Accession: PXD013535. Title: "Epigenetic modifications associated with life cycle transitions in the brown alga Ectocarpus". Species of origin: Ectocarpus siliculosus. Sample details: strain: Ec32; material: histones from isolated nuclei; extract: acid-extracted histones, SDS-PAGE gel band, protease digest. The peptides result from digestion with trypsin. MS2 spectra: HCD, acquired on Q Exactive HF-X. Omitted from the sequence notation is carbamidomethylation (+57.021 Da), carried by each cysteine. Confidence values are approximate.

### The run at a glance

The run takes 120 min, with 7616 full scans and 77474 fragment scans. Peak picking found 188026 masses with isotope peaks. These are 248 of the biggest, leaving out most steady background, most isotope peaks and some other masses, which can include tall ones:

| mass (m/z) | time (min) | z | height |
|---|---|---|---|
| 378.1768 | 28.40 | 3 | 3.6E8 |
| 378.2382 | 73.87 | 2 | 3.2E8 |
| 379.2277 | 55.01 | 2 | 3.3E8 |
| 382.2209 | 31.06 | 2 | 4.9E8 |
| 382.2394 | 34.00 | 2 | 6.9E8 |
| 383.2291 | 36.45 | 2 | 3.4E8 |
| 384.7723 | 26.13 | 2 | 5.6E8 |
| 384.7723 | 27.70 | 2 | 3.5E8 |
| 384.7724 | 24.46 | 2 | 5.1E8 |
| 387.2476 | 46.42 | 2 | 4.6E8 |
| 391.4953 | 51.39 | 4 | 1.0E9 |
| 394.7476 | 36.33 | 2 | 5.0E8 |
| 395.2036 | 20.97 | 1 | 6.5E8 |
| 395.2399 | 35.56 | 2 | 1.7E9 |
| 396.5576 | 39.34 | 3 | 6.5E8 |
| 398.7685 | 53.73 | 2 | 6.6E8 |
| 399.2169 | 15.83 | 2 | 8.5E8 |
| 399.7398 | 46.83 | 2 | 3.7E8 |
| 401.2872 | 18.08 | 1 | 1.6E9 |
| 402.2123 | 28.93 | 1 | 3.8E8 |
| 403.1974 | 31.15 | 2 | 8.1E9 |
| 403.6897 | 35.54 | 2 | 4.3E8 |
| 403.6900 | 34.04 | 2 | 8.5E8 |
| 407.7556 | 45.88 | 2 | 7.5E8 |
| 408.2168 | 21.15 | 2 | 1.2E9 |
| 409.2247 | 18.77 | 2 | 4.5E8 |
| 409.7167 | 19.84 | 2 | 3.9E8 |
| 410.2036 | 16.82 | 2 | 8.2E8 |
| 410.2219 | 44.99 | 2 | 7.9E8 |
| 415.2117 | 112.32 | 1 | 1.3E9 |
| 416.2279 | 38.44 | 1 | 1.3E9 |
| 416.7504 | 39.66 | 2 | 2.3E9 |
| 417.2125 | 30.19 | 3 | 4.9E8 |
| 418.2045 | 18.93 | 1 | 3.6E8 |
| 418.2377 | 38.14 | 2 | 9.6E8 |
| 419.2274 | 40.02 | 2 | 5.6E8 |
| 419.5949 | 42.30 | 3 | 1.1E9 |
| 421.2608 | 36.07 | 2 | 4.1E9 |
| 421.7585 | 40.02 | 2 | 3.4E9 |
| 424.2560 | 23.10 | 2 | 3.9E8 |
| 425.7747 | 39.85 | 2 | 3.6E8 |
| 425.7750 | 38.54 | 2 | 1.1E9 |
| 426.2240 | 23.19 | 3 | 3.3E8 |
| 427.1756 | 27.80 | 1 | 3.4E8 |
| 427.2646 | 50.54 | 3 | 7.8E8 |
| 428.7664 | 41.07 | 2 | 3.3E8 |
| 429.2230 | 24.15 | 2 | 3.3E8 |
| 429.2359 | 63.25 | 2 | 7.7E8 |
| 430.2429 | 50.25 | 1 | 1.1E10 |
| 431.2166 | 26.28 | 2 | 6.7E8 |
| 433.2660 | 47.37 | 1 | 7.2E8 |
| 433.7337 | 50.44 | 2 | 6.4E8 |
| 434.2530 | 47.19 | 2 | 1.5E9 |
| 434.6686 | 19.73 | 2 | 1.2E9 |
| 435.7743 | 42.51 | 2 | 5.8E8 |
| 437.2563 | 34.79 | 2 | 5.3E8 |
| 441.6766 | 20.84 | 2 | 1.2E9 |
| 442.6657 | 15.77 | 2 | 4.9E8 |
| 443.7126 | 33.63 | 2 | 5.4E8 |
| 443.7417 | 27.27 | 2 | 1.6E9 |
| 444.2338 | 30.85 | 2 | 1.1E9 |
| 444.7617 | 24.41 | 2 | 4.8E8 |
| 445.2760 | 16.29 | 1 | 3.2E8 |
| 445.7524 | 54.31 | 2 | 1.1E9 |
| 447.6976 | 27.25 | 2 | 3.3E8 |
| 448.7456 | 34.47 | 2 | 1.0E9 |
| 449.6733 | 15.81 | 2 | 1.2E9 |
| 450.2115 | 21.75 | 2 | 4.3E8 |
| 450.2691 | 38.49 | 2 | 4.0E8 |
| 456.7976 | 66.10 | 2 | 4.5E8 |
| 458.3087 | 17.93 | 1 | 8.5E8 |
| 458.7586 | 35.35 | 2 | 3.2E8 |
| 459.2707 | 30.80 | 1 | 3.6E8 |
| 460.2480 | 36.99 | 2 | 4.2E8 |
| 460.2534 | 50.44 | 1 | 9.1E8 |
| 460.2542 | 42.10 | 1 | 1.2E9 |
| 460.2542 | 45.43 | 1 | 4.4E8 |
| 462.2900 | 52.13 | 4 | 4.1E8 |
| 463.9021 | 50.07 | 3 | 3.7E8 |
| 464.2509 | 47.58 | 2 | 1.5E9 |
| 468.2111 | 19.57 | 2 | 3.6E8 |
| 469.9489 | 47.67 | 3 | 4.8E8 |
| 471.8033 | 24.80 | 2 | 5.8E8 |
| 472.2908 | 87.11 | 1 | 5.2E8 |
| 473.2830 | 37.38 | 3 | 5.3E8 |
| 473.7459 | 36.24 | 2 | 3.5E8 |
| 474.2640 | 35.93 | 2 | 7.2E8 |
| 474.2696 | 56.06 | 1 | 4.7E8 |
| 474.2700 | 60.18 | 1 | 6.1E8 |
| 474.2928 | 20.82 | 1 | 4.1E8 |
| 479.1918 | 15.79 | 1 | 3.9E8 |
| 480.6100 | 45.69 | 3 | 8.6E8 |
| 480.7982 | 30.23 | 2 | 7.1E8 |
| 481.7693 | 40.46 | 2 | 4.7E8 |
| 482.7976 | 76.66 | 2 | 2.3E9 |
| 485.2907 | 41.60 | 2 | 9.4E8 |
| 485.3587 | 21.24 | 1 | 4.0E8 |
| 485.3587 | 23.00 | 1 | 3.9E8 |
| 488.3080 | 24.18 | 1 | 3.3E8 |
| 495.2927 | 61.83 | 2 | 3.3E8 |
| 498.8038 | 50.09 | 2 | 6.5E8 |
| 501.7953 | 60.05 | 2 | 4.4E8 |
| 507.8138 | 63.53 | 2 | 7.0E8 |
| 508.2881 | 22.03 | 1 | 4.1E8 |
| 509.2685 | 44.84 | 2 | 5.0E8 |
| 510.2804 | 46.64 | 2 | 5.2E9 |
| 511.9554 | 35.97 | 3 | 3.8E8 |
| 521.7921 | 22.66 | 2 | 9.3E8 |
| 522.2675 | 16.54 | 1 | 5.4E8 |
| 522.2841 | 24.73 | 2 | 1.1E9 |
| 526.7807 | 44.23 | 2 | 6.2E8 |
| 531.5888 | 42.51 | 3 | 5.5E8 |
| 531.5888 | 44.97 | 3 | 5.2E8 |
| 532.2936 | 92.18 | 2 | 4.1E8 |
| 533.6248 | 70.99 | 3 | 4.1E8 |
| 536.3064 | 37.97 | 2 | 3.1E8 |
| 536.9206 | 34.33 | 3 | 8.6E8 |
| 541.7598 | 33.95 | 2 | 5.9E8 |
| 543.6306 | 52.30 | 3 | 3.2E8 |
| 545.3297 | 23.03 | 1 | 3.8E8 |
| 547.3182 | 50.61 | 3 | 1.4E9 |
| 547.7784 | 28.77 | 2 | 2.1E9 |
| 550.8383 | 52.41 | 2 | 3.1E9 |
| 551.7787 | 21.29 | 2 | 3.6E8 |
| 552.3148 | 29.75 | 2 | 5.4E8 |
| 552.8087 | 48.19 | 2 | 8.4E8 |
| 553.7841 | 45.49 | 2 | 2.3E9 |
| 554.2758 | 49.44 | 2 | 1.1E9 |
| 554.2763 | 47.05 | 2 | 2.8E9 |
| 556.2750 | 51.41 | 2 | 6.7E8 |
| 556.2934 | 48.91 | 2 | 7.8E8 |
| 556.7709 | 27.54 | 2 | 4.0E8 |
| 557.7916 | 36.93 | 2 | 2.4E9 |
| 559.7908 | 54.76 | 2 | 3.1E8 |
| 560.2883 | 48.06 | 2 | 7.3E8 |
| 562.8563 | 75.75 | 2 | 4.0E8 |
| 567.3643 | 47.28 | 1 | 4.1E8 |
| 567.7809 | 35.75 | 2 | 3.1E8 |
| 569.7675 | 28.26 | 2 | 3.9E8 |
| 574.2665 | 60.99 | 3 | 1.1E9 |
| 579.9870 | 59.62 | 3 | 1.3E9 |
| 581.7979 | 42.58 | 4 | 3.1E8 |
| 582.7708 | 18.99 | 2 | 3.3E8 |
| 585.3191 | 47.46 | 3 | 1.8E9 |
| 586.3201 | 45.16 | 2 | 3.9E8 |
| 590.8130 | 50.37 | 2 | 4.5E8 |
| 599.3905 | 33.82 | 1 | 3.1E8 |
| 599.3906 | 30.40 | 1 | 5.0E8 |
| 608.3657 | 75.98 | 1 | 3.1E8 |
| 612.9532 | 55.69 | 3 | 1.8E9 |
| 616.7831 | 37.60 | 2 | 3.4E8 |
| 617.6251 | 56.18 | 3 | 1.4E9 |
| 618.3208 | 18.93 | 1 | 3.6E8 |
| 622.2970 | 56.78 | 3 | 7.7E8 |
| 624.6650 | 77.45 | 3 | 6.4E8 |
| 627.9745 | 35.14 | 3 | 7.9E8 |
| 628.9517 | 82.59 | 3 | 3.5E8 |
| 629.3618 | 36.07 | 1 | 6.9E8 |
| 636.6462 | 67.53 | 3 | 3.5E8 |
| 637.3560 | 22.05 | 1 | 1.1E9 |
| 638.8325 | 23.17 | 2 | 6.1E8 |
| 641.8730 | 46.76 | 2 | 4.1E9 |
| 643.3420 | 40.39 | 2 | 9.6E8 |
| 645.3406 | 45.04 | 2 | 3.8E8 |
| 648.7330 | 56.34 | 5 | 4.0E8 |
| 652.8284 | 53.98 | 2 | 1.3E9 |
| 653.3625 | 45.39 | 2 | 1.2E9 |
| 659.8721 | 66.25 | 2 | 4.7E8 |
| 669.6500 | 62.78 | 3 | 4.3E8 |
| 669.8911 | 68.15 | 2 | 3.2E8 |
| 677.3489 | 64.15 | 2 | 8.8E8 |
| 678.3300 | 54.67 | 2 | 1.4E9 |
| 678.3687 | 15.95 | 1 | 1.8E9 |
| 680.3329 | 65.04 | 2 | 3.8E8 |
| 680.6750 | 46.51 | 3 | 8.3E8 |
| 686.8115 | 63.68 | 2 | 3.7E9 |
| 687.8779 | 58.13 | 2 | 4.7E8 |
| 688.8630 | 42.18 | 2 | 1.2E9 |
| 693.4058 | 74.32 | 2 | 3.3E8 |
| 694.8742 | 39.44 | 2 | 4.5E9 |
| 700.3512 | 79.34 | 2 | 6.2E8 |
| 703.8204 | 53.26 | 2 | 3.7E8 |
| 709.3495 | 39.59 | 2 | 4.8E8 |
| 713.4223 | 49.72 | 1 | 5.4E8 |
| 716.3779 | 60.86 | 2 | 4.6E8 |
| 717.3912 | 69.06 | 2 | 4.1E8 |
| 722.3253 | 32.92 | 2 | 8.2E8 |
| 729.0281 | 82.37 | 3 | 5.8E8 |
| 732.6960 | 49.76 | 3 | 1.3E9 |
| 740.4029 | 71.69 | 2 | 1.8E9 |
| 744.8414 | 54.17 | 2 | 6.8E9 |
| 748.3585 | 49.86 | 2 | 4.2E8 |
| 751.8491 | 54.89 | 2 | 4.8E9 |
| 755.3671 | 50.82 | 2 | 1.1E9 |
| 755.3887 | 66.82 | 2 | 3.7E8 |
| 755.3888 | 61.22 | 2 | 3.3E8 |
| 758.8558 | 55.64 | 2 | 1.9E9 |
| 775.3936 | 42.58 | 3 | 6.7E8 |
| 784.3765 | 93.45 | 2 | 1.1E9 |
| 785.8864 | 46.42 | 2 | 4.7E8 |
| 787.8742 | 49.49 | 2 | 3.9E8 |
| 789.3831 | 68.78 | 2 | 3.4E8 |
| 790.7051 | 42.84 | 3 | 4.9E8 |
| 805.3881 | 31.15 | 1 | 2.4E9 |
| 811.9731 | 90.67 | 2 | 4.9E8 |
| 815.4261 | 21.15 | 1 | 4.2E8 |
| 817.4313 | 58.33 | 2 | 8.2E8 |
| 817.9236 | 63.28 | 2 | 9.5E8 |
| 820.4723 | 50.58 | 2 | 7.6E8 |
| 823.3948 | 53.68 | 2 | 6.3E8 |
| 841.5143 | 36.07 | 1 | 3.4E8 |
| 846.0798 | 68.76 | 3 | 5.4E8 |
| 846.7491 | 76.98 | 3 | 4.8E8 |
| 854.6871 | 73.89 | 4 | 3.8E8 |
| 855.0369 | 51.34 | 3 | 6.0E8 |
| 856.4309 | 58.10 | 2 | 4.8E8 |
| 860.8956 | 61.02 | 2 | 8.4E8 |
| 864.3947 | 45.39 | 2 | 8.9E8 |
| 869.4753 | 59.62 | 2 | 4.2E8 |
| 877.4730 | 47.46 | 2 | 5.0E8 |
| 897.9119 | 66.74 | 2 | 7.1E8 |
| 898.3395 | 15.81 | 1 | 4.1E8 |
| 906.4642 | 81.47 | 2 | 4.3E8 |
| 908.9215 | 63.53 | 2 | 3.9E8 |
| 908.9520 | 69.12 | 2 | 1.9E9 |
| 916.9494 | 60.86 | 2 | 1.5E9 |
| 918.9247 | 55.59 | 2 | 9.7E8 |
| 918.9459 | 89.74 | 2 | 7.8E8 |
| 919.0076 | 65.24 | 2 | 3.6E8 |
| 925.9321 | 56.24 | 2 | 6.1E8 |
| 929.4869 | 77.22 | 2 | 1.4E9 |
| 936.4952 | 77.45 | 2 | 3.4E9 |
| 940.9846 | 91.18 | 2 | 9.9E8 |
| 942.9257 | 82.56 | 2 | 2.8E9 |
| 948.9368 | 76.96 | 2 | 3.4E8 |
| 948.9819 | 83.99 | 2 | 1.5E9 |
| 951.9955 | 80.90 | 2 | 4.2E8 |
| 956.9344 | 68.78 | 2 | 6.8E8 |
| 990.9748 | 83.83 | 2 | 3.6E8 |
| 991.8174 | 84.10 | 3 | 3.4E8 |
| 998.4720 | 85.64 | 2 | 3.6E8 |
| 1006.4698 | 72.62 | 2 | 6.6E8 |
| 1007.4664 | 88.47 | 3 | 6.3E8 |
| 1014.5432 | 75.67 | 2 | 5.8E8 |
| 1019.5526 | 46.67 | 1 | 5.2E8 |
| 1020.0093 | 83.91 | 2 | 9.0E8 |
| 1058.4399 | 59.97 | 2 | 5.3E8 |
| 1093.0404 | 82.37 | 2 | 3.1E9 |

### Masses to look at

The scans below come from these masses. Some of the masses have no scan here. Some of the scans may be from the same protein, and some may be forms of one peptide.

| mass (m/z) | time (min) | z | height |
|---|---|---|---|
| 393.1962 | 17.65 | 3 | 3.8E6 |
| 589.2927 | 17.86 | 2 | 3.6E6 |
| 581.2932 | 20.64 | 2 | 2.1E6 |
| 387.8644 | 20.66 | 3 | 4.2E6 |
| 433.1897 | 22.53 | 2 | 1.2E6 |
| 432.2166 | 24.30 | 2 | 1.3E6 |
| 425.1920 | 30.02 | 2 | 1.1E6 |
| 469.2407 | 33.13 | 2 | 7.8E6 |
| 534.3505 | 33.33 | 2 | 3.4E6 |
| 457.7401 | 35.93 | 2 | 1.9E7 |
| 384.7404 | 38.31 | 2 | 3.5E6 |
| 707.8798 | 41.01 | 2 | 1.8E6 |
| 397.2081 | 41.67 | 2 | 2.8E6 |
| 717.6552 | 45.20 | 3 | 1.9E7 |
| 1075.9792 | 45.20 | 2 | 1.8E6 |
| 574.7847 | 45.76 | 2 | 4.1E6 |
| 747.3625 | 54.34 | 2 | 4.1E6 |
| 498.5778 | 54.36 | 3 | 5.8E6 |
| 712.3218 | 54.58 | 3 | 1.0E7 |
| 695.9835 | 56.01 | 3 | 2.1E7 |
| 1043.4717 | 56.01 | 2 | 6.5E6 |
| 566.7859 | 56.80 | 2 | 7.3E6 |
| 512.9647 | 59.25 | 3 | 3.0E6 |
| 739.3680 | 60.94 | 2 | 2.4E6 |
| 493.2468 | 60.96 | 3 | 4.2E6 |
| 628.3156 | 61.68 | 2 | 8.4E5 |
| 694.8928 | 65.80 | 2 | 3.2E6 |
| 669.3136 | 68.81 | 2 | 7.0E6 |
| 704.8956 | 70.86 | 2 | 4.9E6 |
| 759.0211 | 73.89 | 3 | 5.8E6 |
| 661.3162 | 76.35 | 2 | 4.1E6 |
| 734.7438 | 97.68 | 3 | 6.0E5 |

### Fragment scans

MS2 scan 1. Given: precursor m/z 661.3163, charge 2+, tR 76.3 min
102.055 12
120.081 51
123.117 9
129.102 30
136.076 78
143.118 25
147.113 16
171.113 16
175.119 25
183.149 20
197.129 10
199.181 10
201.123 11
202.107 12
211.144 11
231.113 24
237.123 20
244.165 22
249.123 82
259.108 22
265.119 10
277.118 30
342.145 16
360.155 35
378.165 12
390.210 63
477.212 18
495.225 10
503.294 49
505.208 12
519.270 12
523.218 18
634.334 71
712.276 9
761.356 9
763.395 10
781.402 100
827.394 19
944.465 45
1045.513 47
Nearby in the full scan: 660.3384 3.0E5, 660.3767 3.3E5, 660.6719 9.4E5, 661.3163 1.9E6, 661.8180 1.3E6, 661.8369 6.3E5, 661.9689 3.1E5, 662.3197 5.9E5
Top candidate: EFTYFMLGASR (99%)
Matched peaks:
y1 175.119
y4 390.210
y5 503.294
y6 634.334
y7 781.402
y8 944.465
y9 1045.513
b2 277.118
b3 378.165
y7-H2O 763.395
b2-H2O 259.108
b3-H2O 360.155
b4-H2O 523.218
a1 102.055
a2 249.123
LG-CO internal 143.118
LG internal 171.113
TY-CO internal 237.123
TY internal 265.119
Imm-F 120.081
Imm-Y 136.076

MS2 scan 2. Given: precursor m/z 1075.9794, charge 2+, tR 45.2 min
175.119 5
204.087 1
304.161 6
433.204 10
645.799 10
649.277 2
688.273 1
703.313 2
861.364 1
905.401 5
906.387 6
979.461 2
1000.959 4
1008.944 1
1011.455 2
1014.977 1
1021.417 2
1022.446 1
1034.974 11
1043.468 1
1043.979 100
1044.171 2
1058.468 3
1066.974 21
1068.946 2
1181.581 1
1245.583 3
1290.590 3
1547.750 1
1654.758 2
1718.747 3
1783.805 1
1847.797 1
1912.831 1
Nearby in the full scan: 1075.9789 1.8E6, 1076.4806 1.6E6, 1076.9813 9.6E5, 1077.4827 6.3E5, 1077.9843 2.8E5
Top candidate: EAGVLM[Oxidation]EDLRDQETDEER (99%)
Matched peaks:
y1 175.119
y2 304.161
y3 433.204
y5 649.277
y7 906.387
y10 1290.590
y10^2 645.799
y11^2 703.313
y17^2 1011.455
b8 861.364
b11 1245.583
b15 1718.747
b16 1847.797
y17-CH4SO^2 979.461
b11-CH4SO 1181.581
b15-CH4SO 1654.758
b16-CH4SO 1783.805
b17-CH4SO 1912.831
prec-CH4SO^2 1043.979
prec-H2O^2 1066.974

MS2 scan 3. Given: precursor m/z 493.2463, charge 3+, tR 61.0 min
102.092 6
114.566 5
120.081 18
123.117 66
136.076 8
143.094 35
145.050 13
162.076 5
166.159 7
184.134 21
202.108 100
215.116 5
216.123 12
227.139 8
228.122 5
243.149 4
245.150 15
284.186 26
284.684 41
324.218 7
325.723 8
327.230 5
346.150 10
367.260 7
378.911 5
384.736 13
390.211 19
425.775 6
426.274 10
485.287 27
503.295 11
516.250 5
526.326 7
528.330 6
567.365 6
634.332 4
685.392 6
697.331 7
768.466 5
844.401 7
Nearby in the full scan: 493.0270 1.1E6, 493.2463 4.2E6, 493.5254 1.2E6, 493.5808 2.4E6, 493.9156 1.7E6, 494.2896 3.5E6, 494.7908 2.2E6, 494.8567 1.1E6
Compared with scan 1, this peptide measures about 156.10 Da heavier. Recurring here: that scan's y4, y5 and y6.
Top candidate: REFTYFMLGASR (90%)
Matched peaks:
y4 390.211
y5 503.295
y6 634.332
b5 697.331
b6 844.401
y5-H2O 485.287
Imm-F 120.081
Imm-Y 136.076

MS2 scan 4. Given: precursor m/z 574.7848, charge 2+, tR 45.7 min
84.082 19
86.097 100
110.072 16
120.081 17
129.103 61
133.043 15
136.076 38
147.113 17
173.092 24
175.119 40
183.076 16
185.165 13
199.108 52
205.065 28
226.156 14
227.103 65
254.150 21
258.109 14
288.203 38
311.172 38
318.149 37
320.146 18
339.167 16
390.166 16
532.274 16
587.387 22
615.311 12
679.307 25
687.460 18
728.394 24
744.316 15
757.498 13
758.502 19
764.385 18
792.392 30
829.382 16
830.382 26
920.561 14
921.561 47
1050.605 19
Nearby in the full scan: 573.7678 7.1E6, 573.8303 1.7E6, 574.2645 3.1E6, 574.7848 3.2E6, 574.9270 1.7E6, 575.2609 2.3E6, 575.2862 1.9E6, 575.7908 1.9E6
Top candidate: EAGVLM[Oxidation]EDLR (99%)
Matched peaks:
y1 175.119
y2 288.203
y4 532.274
y5 679.307
y6 792.392
b3 258.109
y5-CH4SO 615.311
y6-CH4SO 728.394
b2-H2O 183.076
b4-H2O 339.167
a2 173.092
Imm-L/I 86.097

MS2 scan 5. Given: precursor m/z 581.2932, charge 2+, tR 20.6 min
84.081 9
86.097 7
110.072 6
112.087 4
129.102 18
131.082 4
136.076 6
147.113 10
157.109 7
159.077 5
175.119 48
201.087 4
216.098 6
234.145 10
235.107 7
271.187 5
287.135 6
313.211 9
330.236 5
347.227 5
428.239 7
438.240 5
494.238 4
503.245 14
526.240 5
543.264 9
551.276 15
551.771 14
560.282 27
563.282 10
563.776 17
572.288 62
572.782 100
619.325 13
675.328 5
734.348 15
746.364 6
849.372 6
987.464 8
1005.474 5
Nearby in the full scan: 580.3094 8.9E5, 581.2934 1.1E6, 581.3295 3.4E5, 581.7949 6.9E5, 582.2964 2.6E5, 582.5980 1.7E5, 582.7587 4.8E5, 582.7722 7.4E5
Top candidate: RRDDAMIER (99%)
Matched peaks:
y1 175.119
y5 619.325
y6 734.348
y7 849.372
y8 1005.474
y8^2 503.245
b2 313.211
b3 428.239
b4 543.264
b8 987.464
b8^2 494.238
y1-H2O 157.109
y2-NH3 287.135
b4-NH3 526.240
prec-H2O^2 572.288
prec-NH3^2 572.782
Imm-L/I 86.097
Imm-R-NH3 112.087

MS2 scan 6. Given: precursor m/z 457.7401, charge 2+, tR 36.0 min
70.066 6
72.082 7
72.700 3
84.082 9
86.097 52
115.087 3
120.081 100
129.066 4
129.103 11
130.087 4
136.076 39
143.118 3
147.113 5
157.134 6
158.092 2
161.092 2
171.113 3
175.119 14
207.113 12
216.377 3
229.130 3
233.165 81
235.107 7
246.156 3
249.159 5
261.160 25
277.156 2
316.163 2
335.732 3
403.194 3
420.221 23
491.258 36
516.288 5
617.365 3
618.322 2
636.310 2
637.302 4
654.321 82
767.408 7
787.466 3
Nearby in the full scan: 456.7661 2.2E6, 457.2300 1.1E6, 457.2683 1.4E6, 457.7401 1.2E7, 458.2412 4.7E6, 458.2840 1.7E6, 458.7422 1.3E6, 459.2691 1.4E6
Top candidate: FLYASSAR (99%)
Matched peaks:
y1 175.119
y2 246.156
y4 420.221
y5 491.258
y6 654.321
y7 767.408
b2 261.160
y1-NH3 158.092
y2-NH3 229.130
y3-NH3 316.163
y4-NH3 403.194
y6-H2O 636.310
a2 233.165
YA-CO internal 207.113
YA internal 235.107
LY-CO internal 249.159
LY internal 277.156
Imm-L/I 86.097
Imm-F 120.081
Imm-Y 136.076

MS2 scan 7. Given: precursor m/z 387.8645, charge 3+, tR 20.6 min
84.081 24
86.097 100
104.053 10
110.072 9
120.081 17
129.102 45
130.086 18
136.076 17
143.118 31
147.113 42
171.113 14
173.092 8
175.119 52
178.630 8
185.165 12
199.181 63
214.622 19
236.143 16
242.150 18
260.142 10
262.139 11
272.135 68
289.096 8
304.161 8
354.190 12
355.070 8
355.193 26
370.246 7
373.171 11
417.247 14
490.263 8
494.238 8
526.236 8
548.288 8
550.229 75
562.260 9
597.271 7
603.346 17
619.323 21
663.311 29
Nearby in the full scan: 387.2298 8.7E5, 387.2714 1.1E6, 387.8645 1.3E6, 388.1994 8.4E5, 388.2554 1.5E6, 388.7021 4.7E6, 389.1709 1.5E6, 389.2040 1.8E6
Same neutral mass as scan 5, at another charge and at about the same time. The peaks in common include that scan's b8^2, y1 and y5.
Top candidate: RRDDAMIER (99%)
Matched peaks:
y1 175.119
y2 304.161
y3 417.247
y4 548.288
y5 619.323
b3^2 214.622
b4^2 272.135
b6^2 373.171
b8^2 494.238
b4-NH3 526.236
b5-NH3 597.271
Imm-L/I 86.097
Imm-M 104.053

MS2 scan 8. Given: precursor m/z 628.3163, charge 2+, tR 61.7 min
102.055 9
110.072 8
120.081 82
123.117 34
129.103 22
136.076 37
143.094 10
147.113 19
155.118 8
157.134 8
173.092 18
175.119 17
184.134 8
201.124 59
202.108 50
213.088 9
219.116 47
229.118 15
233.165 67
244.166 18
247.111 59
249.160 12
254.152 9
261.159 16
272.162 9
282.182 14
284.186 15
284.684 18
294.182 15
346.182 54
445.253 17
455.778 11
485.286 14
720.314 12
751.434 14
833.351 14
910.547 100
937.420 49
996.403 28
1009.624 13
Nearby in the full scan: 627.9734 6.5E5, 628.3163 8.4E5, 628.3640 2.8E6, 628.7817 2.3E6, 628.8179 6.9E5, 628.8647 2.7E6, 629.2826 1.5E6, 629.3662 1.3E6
Top candidate: DIEM[Oxidation]GTSVIFK (90%)
Matched peaks:
y1 147.113
y2 294.182
y7 751.434
b2 229.118
y1-H2O 129.103
a2 201.124
Imm-E 102.055
Imm-F 120.081

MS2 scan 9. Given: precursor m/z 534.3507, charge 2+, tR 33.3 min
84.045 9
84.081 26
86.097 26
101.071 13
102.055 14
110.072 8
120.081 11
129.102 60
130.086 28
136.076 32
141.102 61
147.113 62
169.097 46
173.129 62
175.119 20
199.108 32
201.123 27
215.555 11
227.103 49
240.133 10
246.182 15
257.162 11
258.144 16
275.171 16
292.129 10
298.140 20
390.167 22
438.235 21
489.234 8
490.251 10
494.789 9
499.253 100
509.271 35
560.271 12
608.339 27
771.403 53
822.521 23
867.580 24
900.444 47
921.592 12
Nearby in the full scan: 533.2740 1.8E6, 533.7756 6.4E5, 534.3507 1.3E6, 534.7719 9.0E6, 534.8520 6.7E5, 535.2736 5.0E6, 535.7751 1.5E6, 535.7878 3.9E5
Top candidate: TVLGRPVVVK (90%)
Matched peaks:
y1 147.113
y2 246.182
y8 867.580
b2 201.123
b8 822.521
b9 921.592
y1-H2O 129.102
y1-NH3 130.086
a2 173.129
Imm-K-NH3 84.081
Imm-L/I 86.097
Likely also present: APEYVAYQK/2 at m/z 534.77, with b2 169.097, y2 275.171, b3 298.140, y3 438.235, y4 509.271, b5 560.271, y5 608.339, y6 771.403, y7 900.444

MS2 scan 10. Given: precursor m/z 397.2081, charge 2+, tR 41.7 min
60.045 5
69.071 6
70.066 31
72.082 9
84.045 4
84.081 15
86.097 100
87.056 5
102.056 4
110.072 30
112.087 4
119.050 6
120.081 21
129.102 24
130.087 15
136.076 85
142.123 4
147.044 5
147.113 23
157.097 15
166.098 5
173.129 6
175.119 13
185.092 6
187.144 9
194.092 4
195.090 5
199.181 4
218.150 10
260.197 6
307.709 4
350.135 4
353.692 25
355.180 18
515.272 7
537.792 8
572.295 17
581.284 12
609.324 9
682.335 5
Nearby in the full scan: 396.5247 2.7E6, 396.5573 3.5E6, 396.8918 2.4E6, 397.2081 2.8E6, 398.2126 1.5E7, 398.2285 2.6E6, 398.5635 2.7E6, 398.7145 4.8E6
Top candidate: SPSDFLK (98%)
Matched peaks:
y1 147.113
y2 260.197
y5 609.324
y6^2 353.692
b2 185.092
y1-H2O 129.102
y1-NH3 130.087
a1 60.045
a2 157.097
SDF internal 350.135
Imm-P 70.066
Imm-K-NH3 84.081
Imm-L/I 86.097
Imm-F 120.081

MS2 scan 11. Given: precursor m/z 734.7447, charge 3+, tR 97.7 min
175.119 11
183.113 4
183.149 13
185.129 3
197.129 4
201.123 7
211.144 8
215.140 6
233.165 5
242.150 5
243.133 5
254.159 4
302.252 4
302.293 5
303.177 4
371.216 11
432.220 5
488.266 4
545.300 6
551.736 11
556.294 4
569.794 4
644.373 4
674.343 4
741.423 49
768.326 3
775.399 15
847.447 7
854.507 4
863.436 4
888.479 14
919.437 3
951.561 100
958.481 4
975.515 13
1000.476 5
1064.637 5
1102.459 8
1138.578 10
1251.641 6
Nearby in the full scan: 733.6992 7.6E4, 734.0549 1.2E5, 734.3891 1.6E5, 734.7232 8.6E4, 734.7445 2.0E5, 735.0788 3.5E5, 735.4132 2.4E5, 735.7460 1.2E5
Top candidate: IDKETFLQYLPLPGLLGER (90%)
Matched peaks:
y1 175.119
y6 644.373
y7 741.423
y7^2 371.216
y8 854.507
y9 951.561
y10 1064.637
b7 847.447
b8 975.515
b8^2 488.266
b9 1138.578
b9^2 569.794
b10 1251.641
b8-NH3 958.481
a2 201.123
LP-CO internal 183.149
LP internal 211.144
LQ internal 242.150
Likely also present: LESAQGEAAAAVTLITELEQR/3 at m/z 734.06, with b2 243.133, y2 303.177, y3 432.220, y4 545.300, y5 674.343, y6 775.399, y7 888.479

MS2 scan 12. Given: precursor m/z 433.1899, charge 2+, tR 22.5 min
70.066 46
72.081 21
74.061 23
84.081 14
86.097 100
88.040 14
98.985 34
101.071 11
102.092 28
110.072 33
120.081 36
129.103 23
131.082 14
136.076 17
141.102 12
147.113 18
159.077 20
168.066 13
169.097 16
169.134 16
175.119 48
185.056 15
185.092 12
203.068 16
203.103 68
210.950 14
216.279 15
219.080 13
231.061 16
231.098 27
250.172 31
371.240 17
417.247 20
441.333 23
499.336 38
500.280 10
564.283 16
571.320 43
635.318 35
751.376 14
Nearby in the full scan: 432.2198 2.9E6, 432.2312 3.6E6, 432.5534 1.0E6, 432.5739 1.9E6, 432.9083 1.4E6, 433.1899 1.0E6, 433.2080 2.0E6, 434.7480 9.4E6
Top candidate: DDAM[Oxidation]IER (99%)
Matched peaks:
y1 175.119
y3 417.247
y4 564.283
y5 635.318
b2 231.061
y4-CH4SO 500.280
y5-CH4SO 571.320
a1 88.040
a2 203.068
Imm-L/I 86.097

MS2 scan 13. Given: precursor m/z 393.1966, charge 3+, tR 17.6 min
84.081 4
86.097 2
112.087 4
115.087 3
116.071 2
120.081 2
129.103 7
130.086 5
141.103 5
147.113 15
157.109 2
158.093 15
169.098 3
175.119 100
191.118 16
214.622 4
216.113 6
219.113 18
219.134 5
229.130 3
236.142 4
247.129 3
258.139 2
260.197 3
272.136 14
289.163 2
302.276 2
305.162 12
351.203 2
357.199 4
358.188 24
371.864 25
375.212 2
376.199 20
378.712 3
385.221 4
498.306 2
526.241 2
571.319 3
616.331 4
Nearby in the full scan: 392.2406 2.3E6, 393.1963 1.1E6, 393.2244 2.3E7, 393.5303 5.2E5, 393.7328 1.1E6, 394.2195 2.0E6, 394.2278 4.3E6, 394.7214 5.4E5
Against scan 7, the neutral mass is about 16.00 Da heavier. The peaks in common include that scan's b3^2, b4^2 and y1.
Top candidate: RRDDAM[Oxidation]IER (90%)
Matched peaks:
y1 175.119
b2^2 157.109
b3^2 214.622
b4^2 272.136
y1-NH3 158.093
y5-CH4SO 571.319
b4-NH3 526.241
prec-CH4SO^3 371.864
Imm-L/I 86.097
Imm-R-NH3 112.087

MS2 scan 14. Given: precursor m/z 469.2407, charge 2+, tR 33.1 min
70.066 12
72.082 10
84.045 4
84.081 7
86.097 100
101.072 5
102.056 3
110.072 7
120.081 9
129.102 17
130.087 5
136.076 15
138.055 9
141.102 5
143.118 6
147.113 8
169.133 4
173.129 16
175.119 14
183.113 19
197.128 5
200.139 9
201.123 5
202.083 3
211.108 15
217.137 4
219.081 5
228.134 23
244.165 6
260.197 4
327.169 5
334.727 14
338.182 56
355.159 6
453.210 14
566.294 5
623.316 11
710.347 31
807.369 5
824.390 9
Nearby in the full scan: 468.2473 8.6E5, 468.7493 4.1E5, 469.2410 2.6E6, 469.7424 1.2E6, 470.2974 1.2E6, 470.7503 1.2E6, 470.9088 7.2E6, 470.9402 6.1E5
Top candidate: LNSGIDYR (99%)
Matched peaks:
y1 175.119
y2 338.182
y3 453.210
y4 566.294
y5 623.316
y6 710.347
y7 824.390
b2 228.134
y7-NH3 807.369
b2-NH3 211.108
b4-NH3 355.159
a2 200.139
NS internal 202.083
Imm-L/I 86.097
Imm-Y 136.076

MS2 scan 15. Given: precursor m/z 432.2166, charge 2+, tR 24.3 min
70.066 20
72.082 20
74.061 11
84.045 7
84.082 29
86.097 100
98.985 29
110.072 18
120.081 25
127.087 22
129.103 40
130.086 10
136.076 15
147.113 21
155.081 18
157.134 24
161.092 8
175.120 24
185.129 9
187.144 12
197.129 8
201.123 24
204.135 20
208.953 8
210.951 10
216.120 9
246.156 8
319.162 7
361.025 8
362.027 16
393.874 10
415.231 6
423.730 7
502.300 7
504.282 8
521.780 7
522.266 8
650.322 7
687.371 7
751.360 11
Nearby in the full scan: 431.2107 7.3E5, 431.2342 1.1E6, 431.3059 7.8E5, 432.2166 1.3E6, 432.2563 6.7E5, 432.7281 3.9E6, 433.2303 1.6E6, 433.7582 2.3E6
Top candidate: GPYQVDGK (98%)
Matched peaks:
y1 147.113
y2 204.135
y3 319.162
b2 155.081
y1-H2O 129.103
y1-NH3 130.086
a2 127.087
Imm-P 70.066
Imm-V 72.082
Imm-Q-NH3 84.045
Imm-K-NH3 84.082
Imm-Y 136.076

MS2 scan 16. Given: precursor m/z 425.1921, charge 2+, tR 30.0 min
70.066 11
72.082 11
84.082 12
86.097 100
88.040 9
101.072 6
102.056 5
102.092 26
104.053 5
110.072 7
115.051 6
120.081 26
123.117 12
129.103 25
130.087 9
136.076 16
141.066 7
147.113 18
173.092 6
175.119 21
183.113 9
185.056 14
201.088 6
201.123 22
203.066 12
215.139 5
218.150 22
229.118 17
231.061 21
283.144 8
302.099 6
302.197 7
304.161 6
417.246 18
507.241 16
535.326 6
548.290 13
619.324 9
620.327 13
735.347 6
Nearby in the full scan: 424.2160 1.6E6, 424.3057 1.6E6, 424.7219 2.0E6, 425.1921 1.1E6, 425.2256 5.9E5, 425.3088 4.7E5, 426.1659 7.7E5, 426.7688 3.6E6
Compared with scan 12, this peptide measures about 16.00 Da lighter. Shared peaks include scan 12's b2, y1 and y3. Shifted by that mass: scan 12's y4 to 548.290, y5 to 619.324.
Top candidate: DDAMIER (99%)
Matched peaks:
y1 175.119
y2 304.161
y3 417.246
y4 548.290
y5 619.324
b2 231.061
b3 302.099
a1 88.040
a2 203.066
Imm-L/I 86.097
Imm-E 102.056
Imm-M 104.053

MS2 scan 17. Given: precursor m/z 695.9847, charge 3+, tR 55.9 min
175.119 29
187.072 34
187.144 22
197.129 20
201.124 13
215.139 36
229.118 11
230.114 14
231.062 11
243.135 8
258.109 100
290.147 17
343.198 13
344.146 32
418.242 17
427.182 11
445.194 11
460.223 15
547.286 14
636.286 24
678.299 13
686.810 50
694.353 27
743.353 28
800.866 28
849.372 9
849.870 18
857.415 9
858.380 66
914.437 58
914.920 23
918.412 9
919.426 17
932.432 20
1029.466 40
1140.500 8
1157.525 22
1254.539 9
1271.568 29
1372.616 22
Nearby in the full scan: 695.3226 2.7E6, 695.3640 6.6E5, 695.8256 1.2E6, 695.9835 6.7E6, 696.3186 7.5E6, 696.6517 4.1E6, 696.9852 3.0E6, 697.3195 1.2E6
Top candidate: AGEIDDLTNQDGYFEKDR (99%)
Matched peaks:
y1 175.119
y2 290.147
y3 418.242
y4 547.286
y5 694.353
y6 857.415
y7 914.437
y8 1029.466
y9 1157.525
y10 1271.568
y10^2 636.286
y11 1372.616
y11^2 686.810
y12^2 743.353
y13^2 800.866
y14^2 858.380
y15^2 914.920
b3 258.109
y9-NH3 1140.500
y10-NH3 1254.539
y11-NH3^2 678.299
y14-H2O^2 849.372
y14-NH3^2 849.870
a3 230.114
GE internal 187.072
LT-CO internal 187.144
LT-H2O internal 197.129
ID-CO internal 201.124
LT internal 215.139
ID internal 229.118
DD internal 231.062
EI internal 243.135
IDD internal 344.146
DDLT internal 445.194

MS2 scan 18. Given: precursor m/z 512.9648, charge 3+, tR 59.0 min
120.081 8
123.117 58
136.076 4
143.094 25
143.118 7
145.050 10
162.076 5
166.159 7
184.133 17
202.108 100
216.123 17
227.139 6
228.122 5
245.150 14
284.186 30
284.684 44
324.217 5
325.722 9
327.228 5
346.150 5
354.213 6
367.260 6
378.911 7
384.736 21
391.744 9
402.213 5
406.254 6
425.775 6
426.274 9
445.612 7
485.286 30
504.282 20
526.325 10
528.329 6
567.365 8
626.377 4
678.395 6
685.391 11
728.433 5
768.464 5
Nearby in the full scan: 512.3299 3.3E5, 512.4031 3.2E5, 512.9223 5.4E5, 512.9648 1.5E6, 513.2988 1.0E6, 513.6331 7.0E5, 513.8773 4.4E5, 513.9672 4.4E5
Top candidate: KGPAPLNLEIPPYK (60%)
Matched peaks:
y4 504.282
b4 354.213
b7 678.395
Imm-Y 136.076

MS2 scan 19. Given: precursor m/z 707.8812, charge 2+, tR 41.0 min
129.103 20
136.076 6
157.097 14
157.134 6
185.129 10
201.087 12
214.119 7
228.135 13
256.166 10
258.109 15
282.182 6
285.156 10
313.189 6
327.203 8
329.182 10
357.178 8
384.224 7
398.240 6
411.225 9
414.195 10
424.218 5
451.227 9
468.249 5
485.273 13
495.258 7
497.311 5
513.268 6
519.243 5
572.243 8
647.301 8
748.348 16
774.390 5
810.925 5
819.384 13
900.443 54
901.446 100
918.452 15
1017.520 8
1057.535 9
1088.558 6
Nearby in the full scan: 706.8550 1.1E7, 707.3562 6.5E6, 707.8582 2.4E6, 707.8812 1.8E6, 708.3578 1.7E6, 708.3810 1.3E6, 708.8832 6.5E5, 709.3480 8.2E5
Top candidate: LAAAAVVAPDSSTNK (99%)
Matched peaks:
y7 748.348
y8 819.384
y9 918.452
y10 1017.520
y11 1088.558
b2 185.129
b3 256.166
b4 327.203
b5 398.240
b6 497.311
y1-H2O 129.103
y5-NH3 519.243
y9-H2O 900.443
a2 157.134
AAA internal 214.119
AAAA internal 285.156
AAAV internal 313.189
Likely also present: GVAEGVPGVGAGGEEK/2 at m/z 706.85, with b2 157.097, b3 228.135, b4 357.178, b6 513.268, y7 647.301

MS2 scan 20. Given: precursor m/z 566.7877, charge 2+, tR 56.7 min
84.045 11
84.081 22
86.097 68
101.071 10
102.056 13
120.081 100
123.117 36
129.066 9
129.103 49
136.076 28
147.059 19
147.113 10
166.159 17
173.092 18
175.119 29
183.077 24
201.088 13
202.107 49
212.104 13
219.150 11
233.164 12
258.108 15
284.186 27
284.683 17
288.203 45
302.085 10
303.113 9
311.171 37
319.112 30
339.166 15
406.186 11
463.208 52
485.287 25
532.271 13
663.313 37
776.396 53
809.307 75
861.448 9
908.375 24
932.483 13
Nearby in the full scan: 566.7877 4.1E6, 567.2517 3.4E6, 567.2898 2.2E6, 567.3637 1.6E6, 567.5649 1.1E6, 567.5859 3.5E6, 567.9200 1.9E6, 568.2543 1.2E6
Relative to scan 4, the neutral mass is about 15.99 Da lighter. Recurring here: that scan's b3, y1, y2 and y4. Shifted by that mass: that scan's y5 to 663.313, y6 to 776.396.
Top candidate: EAGVLMEDLR (99%)
Matched peaks:
y1 175.119
y2 288.203
y4 532.271
y5 663.313
y6 776.396
y8 932.483
b2 201.088
b3 258.108
b2-H2O 183.077
b4-H2O 339.166
a1 102.056
a2 173.092
Imm-E-H2O 84.045
Imm-L/I 86.097

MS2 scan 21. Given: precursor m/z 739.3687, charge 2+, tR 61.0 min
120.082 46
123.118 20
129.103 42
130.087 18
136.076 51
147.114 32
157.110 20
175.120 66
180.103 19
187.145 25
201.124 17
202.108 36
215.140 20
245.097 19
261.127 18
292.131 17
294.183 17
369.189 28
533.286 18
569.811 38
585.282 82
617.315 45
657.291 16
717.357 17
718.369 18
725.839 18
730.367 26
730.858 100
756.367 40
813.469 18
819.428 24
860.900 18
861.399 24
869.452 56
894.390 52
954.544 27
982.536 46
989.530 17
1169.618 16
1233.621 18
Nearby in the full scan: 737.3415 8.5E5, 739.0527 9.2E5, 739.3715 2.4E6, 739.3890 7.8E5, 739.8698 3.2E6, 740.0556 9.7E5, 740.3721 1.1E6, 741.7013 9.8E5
Top candidate: REFTYFMLGASR (60%)
Matched peaks:
y1 175.120
y1-H2O 157.110
y6-NH3 617.315
prec-H2O^2 730.367
prec-NH3^2 730.858
Imm-F 120.082
Imm-Y 136.076

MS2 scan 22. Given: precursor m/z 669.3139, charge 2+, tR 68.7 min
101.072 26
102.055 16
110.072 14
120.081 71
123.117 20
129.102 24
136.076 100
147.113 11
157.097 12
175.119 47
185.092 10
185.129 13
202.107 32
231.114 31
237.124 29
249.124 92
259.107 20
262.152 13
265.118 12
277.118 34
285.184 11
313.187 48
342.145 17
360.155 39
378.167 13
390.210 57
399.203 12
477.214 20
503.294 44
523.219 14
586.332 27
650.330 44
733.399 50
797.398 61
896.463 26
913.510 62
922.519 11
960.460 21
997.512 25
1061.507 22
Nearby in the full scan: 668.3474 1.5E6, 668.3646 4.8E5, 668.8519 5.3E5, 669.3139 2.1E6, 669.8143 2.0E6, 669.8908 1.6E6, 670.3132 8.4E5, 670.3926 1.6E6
Against scan 1, the neutral mass is about 16.00 Da heavier. The peaks in common include that scan's b2, b3, y1, y4 and y5. Moved by the same mass: that scan's y6 to 650.330, y7 to 797.398, y8 to 960.460, y9 to 1061.507.
Top candidate: EFTYFM[Oxidation]LGASR (99%)
Matched peaks:
y1 175.119
y2 262.152
y4 390.210
y5 503.294
y6 650.330
y7 797.398
y7^2 399.203
y8 960.460
y9 1061.507
b2 277.118
b3 378.167
y6-CH4SO 586.332
y7-CH4SO 733.399
y8-CH4SO 896.463
y9-CH4SO 997.512
b2-H2O 259.107
b3-H2O 360.155
b4-H2O 523.219
a1 102.055
a2 249.124
TY-CO internal 237.124
TY internal 265.118
Imm-F 120.081
Imm-Y 136.076

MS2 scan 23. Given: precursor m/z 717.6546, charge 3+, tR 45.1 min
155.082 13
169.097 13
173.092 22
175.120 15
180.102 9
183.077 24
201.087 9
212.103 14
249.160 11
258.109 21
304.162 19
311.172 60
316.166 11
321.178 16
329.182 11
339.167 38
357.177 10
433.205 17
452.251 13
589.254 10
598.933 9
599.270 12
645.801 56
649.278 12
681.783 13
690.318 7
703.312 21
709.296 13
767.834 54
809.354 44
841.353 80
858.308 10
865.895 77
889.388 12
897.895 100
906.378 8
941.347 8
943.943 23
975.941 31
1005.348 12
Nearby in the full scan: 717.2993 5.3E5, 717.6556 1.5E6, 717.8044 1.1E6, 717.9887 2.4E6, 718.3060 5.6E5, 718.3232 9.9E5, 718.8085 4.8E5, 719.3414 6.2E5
Same neutral mass as scan 2, at another charge and at about the same time. Shared peaks include scan 2's y1, y2, y3, y5, y7, y10^2 and y11^2.
Top candidate: EAGVLM[Oxidation]EDLRDQETDEER (99%)
Matched peaks:
y1 175.120
y2 304.162
y3 433.205
y5 649.278
y7 906.378
y9^2 589.254
y10^2 645.801
y11^2 703.312
y12^2 767.834
y13^2 841.353
y14^2 897.895
y16^2 975.941
b2 201.087
b3 258.109
b4 357.177
y13-CH4SO^2 809.354
y14-CH4SO^2 865.895
y14-NH3^2 889.388
y16-CH4SO^2 943.943
b2-H2O 183.077
b4-H2O 339.167
b5-H2O 452.251
a2 173.092
a4 329.182

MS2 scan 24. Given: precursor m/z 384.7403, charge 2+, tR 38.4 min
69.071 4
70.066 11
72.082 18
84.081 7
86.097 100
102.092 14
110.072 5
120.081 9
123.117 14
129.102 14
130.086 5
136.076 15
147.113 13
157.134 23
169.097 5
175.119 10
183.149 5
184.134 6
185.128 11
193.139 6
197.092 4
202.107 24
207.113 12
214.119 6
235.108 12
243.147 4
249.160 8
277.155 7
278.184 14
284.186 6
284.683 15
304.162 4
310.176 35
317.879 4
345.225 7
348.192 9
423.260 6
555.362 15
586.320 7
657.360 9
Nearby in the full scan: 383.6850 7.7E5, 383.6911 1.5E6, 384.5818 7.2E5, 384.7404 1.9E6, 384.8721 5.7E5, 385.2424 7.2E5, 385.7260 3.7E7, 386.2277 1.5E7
Top candidate: no confident match

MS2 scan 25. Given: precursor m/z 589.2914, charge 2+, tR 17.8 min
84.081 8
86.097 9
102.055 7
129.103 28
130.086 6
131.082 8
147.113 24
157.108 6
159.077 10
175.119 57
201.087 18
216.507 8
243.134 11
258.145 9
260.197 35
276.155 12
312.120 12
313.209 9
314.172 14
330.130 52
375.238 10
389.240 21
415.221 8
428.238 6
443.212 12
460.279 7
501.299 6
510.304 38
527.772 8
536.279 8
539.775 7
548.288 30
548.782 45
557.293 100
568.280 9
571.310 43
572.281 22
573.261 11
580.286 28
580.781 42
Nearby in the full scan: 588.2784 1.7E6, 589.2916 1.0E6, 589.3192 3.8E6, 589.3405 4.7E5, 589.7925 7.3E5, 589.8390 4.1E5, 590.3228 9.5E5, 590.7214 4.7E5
Against scan 5, the neutral mass is about 16.00 Da heavier. The peaks in common include that scan's b2, b3 and y1.
Top candidate: RRDDAM[Oxidation]IER (90%)
Matched peaks:
y1 175.119
b2 313.209
b3 428.238
y1-H2O 157.108
prec-CH4SO^2 557.293
prec-H2O^2 580.286
prec-NH3^2 580.781
Imm-L/I 86.097
Imm-E 102.055

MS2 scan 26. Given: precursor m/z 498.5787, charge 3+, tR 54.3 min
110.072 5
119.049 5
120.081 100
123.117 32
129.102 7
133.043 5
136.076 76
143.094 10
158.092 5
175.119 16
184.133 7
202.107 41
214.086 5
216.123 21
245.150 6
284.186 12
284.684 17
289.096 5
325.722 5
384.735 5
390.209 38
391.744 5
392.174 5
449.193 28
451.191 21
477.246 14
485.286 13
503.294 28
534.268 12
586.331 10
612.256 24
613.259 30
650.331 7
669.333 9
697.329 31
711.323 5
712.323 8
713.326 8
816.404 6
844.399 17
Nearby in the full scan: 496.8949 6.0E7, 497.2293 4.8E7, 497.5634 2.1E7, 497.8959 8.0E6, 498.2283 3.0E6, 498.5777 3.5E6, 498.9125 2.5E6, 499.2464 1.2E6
Relative to scan 3, this peptide measures about 16.00 Da heavier. The peaks in common include scan 3's b5, b6, y4 and y5. Shifted by that mass: that scan's y6 to 650.331.
Top candidate: REFTYFM[Oxidation]LGASR (99%)
Matched peaks:
y1 175.119
y4 390.209
y5 503.294
y6 650.331
b4 534.268
b5 697.329
b6 844.399
y1-NH3 158.092
y5-H2O 485.286
y6-CH4SO 586.331
a5 669.333
a6 816.404
prec-CH4SO^3 477.246
Imm-F 120.081
Imm-Y 136.076

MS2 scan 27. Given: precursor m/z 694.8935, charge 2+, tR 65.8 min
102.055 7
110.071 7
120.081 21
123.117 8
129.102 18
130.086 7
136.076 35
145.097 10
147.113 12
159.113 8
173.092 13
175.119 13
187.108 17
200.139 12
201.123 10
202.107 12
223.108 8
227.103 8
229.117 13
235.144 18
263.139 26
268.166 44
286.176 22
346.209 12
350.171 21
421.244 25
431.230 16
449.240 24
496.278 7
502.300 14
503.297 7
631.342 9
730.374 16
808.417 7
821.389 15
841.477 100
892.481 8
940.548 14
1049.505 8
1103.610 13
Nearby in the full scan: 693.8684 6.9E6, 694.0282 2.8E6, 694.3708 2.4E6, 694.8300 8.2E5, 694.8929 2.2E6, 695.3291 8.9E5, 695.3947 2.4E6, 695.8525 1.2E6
Top candidate: VSVYVPLEGVGAAK (99%)
Matched peaks:
y1 147.113
y4 346.209
y6 502.300
y7 631.342
y9 841.477
y9^2 421.244
y10 940.548
y11 1103.610
b2 187.108
b3 286.176
b4 449.240
y1-H2O 129.102
y1-NH3 130.086
y2-H2O 200.139
y2-NH3 201.123
b3-H2O 268.166
b4-H2O 431.230
a2 159.113
VY-CO internal 235.144
VY internal 263.139
SVY internal 350.171
PLEGV internal 496.278
Imm-E 102.055
Imm-Y 136.076

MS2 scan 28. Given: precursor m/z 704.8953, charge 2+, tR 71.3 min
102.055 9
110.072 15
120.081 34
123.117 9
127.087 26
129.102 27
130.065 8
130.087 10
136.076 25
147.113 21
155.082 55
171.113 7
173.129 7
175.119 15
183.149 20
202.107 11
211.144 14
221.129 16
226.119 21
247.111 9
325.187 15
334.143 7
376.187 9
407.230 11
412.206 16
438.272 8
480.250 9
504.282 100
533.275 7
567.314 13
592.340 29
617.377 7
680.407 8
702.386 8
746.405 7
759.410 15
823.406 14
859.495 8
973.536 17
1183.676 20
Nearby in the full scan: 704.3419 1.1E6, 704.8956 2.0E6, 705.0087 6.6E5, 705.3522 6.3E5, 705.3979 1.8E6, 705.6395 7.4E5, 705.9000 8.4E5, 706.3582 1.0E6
Top candidate: GPAPLNLEIPPYK (99%)
Matched peaks:
y1 147.113
y3 407.230
y4 504.282
y6 746.405
y7 859.495
y8 973.536
y10 1183.676
y10^2 592.340
b2 155.082
b3 226.119
y1-H2O 129.102
y1-NH3 130.087
b6-NH3 533.275
a2 127.087
PL-CO internal 183.149
PL internal 211.144
PLN internal 325.187
PLNL internal 438.272
PLNLE internal 567.314
Imm-E 102.055
Imm-Y 136.076

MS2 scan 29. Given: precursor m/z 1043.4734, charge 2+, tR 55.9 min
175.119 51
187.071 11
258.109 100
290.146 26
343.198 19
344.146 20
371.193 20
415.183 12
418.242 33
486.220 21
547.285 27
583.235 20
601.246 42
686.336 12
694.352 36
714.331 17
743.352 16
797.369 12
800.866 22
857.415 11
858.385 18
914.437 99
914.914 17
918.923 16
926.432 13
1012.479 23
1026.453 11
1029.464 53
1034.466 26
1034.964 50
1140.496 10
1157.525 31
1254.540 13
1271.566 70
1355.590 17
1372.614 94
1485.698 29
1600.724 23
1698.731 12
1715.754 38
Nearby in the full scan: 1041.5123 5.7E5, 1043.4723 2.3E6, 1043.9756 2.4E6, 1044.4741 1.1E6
Same neutral mass as scan 17, at another charge and at about the same time. Recurring here: that scan's y8, y9, y10, y11, y12^2, y13^2, y14^2 and y15^2.
Top candidate: AGEIDDLTNQDGYFEKDR (99%)
Matched peaks:
y1 175.119
y2 290.146
y3 418.242
y4 547.285
y5 694.352
y6 857.415
y7 914.437
y8 1029.464
y9 1157.525
y10 1271.566
y11 1372.614
y12 1485.698
y12^2 743.352
y13 1600.724
y13^2 800.866
y14 1715.754
y14^2 858.385
y15^2 914.914
b3 258.109
b4 371.193
b5 486.220
b6 601.246
b7 714.331
y9-NH3 1140.496
y10-NH3 1254.540
y11-NH3 1355.590
y14-NH3 1698.731
b6-H2O 583.235
b8-H2O 797.369
a4 343.198
a7 686.336
prec-H2O^2 1034.466
prec-NH3^2 1034.964
GE internal 187.071
IDD internal 344.146
GEID internal 415.183

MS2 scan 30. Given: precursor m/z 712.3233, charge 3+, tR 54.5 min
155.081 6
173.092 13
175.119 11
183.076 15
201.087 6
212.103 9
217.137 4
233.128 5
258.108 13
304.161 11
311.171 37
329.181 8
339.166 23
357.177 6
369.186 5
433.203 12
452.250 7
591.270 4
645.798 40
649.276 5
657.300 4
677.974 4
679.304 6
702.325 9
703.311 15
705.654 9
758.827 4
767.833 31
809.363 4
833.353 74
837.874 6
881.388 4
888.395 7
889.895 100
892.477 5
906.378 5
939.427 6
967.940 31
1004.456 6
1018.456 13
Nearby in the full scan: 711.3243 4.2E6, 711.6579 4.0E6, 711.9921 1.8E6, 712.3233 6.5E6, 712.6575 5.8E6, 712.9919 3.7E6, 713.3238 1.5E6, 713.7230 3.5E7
Against scan 23, the neutral mass is about 15.99 Da lighter. Shared peaks include that scan's y1, y2, y3, y5, y7, y10^2, y11^2 and y12^2. Moved by the same mass, divided by the ion's charge: scan 23's y13^2 to 833.353, y14^2 to 889.895, y16^2 to 967.940.
Top candidate: EAGVLMEDLRDQETDEER (99%)
Matched peaks:
y1 175.119
y2 304.161
y3 433.203
y5 649.276
y7 906.378
y10^2 645.798
y11^2 703.311
y12^2 767.833
y13^2 833.353
y14^2 889.895
y15^2 939.427
y16^2 967.940
b2 201.087
b3 258.108
b4 357.177
y12-H2O^2 758.827
y14-NH3^2 881.388
b2-H2O 183.076
b4-H2O 339.166
b5-H2O 452.250
a2 173.092
a4 329.181

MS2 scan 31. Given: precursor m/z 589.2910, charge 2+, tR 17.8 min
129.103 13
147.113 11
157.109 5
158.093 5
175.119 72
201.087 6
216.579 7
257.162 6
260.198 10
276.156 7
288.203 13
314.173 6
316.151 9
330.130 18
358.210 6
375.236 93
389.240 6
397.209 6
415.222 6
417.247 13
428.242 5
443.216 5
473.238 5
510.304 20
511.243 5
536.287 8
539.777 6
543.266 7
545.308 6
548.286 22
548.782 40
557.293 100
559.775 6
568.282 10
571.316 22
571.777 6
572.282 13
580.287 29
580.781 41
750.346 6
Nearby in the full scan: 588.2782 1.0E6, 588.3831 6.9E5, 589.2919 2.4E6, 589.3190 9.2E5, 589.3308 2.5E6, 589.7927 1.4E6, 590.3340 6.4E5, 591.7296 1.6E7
Compared with scan 5, the neutral mass is about 16.00 Da heavier. Shared peaks include scan 5's b3, b4 and y1. Shifted by that mass, divided by the ion's charge: scan 5's y6 to 750.346, y8^2 to 511.243.
Top candidate: RRDDAM[Oxidation]IER (99%)
Matched peaks:
y1 175.119
y3 417.247
y6 750.346
y8^2 511.243
b3 428.242
b4 543.266
y1-H2O 157.109
y1-NH3 158.093
prec-CH4SO^2 557.293
prec-H2O^2 580.287
prec-NH3^2 580.781

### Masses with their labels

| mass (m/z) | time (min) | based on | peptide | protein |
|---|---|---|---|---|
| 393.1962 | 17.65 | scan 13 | RRDDAM[Oxidation]IER | QCR |
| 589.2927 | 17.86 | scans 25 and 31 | RRDDAM[Oxidation]IER | QCR |
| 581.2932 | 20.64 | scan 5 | RRDDAMIER | QCR |
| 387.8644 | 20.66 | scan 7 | RRDDAMIER | QCR |
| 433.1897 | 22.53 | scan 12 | DDAM[Oxidation]IER | QCR |
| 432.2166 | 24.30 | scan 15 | GPYQVDGK | Peptide methionine sulfoxide reductase B1, chloroplastic (D7G4L2) |
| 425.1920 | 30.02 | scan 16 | DDAMIER | QCR |
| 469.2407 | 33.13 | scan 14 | LNSGIDYR | Lsm6 |
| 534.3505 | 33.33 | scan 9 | TVLGRPVVVK | Lsm6 |
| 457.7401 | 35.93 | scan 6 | FLYASSAR | QCR |
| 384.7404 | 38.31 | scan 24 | no label | - |
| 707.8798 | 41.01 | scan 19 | LAAAAVVAPDSSTNK | Peptide methionine sulfoxide reductase B1, chloroplastic (D7G4L2) |
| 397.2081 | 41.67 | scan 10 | SPSDFLK | Lsm6 |
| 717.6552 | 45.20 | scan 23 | EAGVLM[Oxidation]EDLRDQETDEER | QCR |
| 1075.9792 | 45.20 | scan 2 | EAGVLM[Oxidation]EDLRDQETDEER | QCR |
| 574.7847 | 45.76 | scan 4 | EAGVLM[Oxidation]EDLR | QCR |
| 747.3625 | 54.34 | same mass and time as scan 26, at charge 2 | REFTYFM[Oxidation]LGASR | QCR |
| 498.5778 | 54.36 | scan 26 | REFTYFM[Oxidation]LGASR | QCR |
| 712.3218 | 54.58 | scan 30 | EAGVLMEDLRDQETDEER | QCR |
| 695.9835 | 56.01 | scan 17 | AGEIDDLTNQDGYFEKDR | QCR |
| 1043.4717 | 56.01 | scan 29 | AGEIDDLTNQDGYFEKDR | QCR |
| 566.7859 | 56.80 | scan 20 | EAGVLMEDLR | QCR |
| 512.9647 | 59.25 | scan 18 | KGPAPLNLEIPPYK (uncertain) | QCR, if the peptide is right |
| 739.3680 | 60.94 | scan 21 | REFTYFMLGASR (uncertain) | QCR, if the peptide is right |
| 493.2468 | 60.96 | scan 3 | REFTYFMLGASR | QCR |
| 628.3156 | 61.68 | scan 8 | DIEM[Oxidation]GTSVIFK | QCR |
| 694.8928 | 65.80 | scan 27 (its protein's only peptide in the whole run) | VSVYVPLEGVGAAK | CS domain-containing protein (D7FQ95) (rests on one peptide) |
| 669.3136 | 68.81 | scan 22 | EFTYFM[Oxidation]LGASR | QCR |
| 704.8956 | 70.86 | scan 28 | GPAPLNLEIPPYK | QCR |
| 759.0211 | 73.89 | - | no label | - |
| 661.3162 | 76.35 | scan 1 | EFTYFMLGASR | QCR |
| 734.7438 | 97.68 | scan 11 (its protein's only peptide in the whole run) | IDKETFLQYLPLPGLLGER | N/a (D8LIC5) (rests on one peptide) |

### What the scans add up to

- Scans 1, 2, 3, 4, 5, 6, 7, 8, 12, 13, 16, 17, 20, 22, 23, 25, 26, 28, 29, 30 and 31: 10 peptides of Cytochrome b-c1 complex subunit Rieske, mitochondrial (QCR, D7FK16). These scans cover residues 62-79, 88-107, 135-145, 155-181 and 229-241 of its 251 residues. Scans 18 and 21 may belong here too.
- Scans 9, 10 and 14: 3 peptides of Sm-like protein LSm6 (Lsm6, D7G3Y6). These scans cover residues 74-98 of its 125 residues.
- Scans 15 and 19: 2 peptides of Peptide methionine sulfoxide reductase B1, chloroplastic (Esi_0057_0098, D7G4L2). These scans cover residues 84-91 and 193-207 of its 365 residues.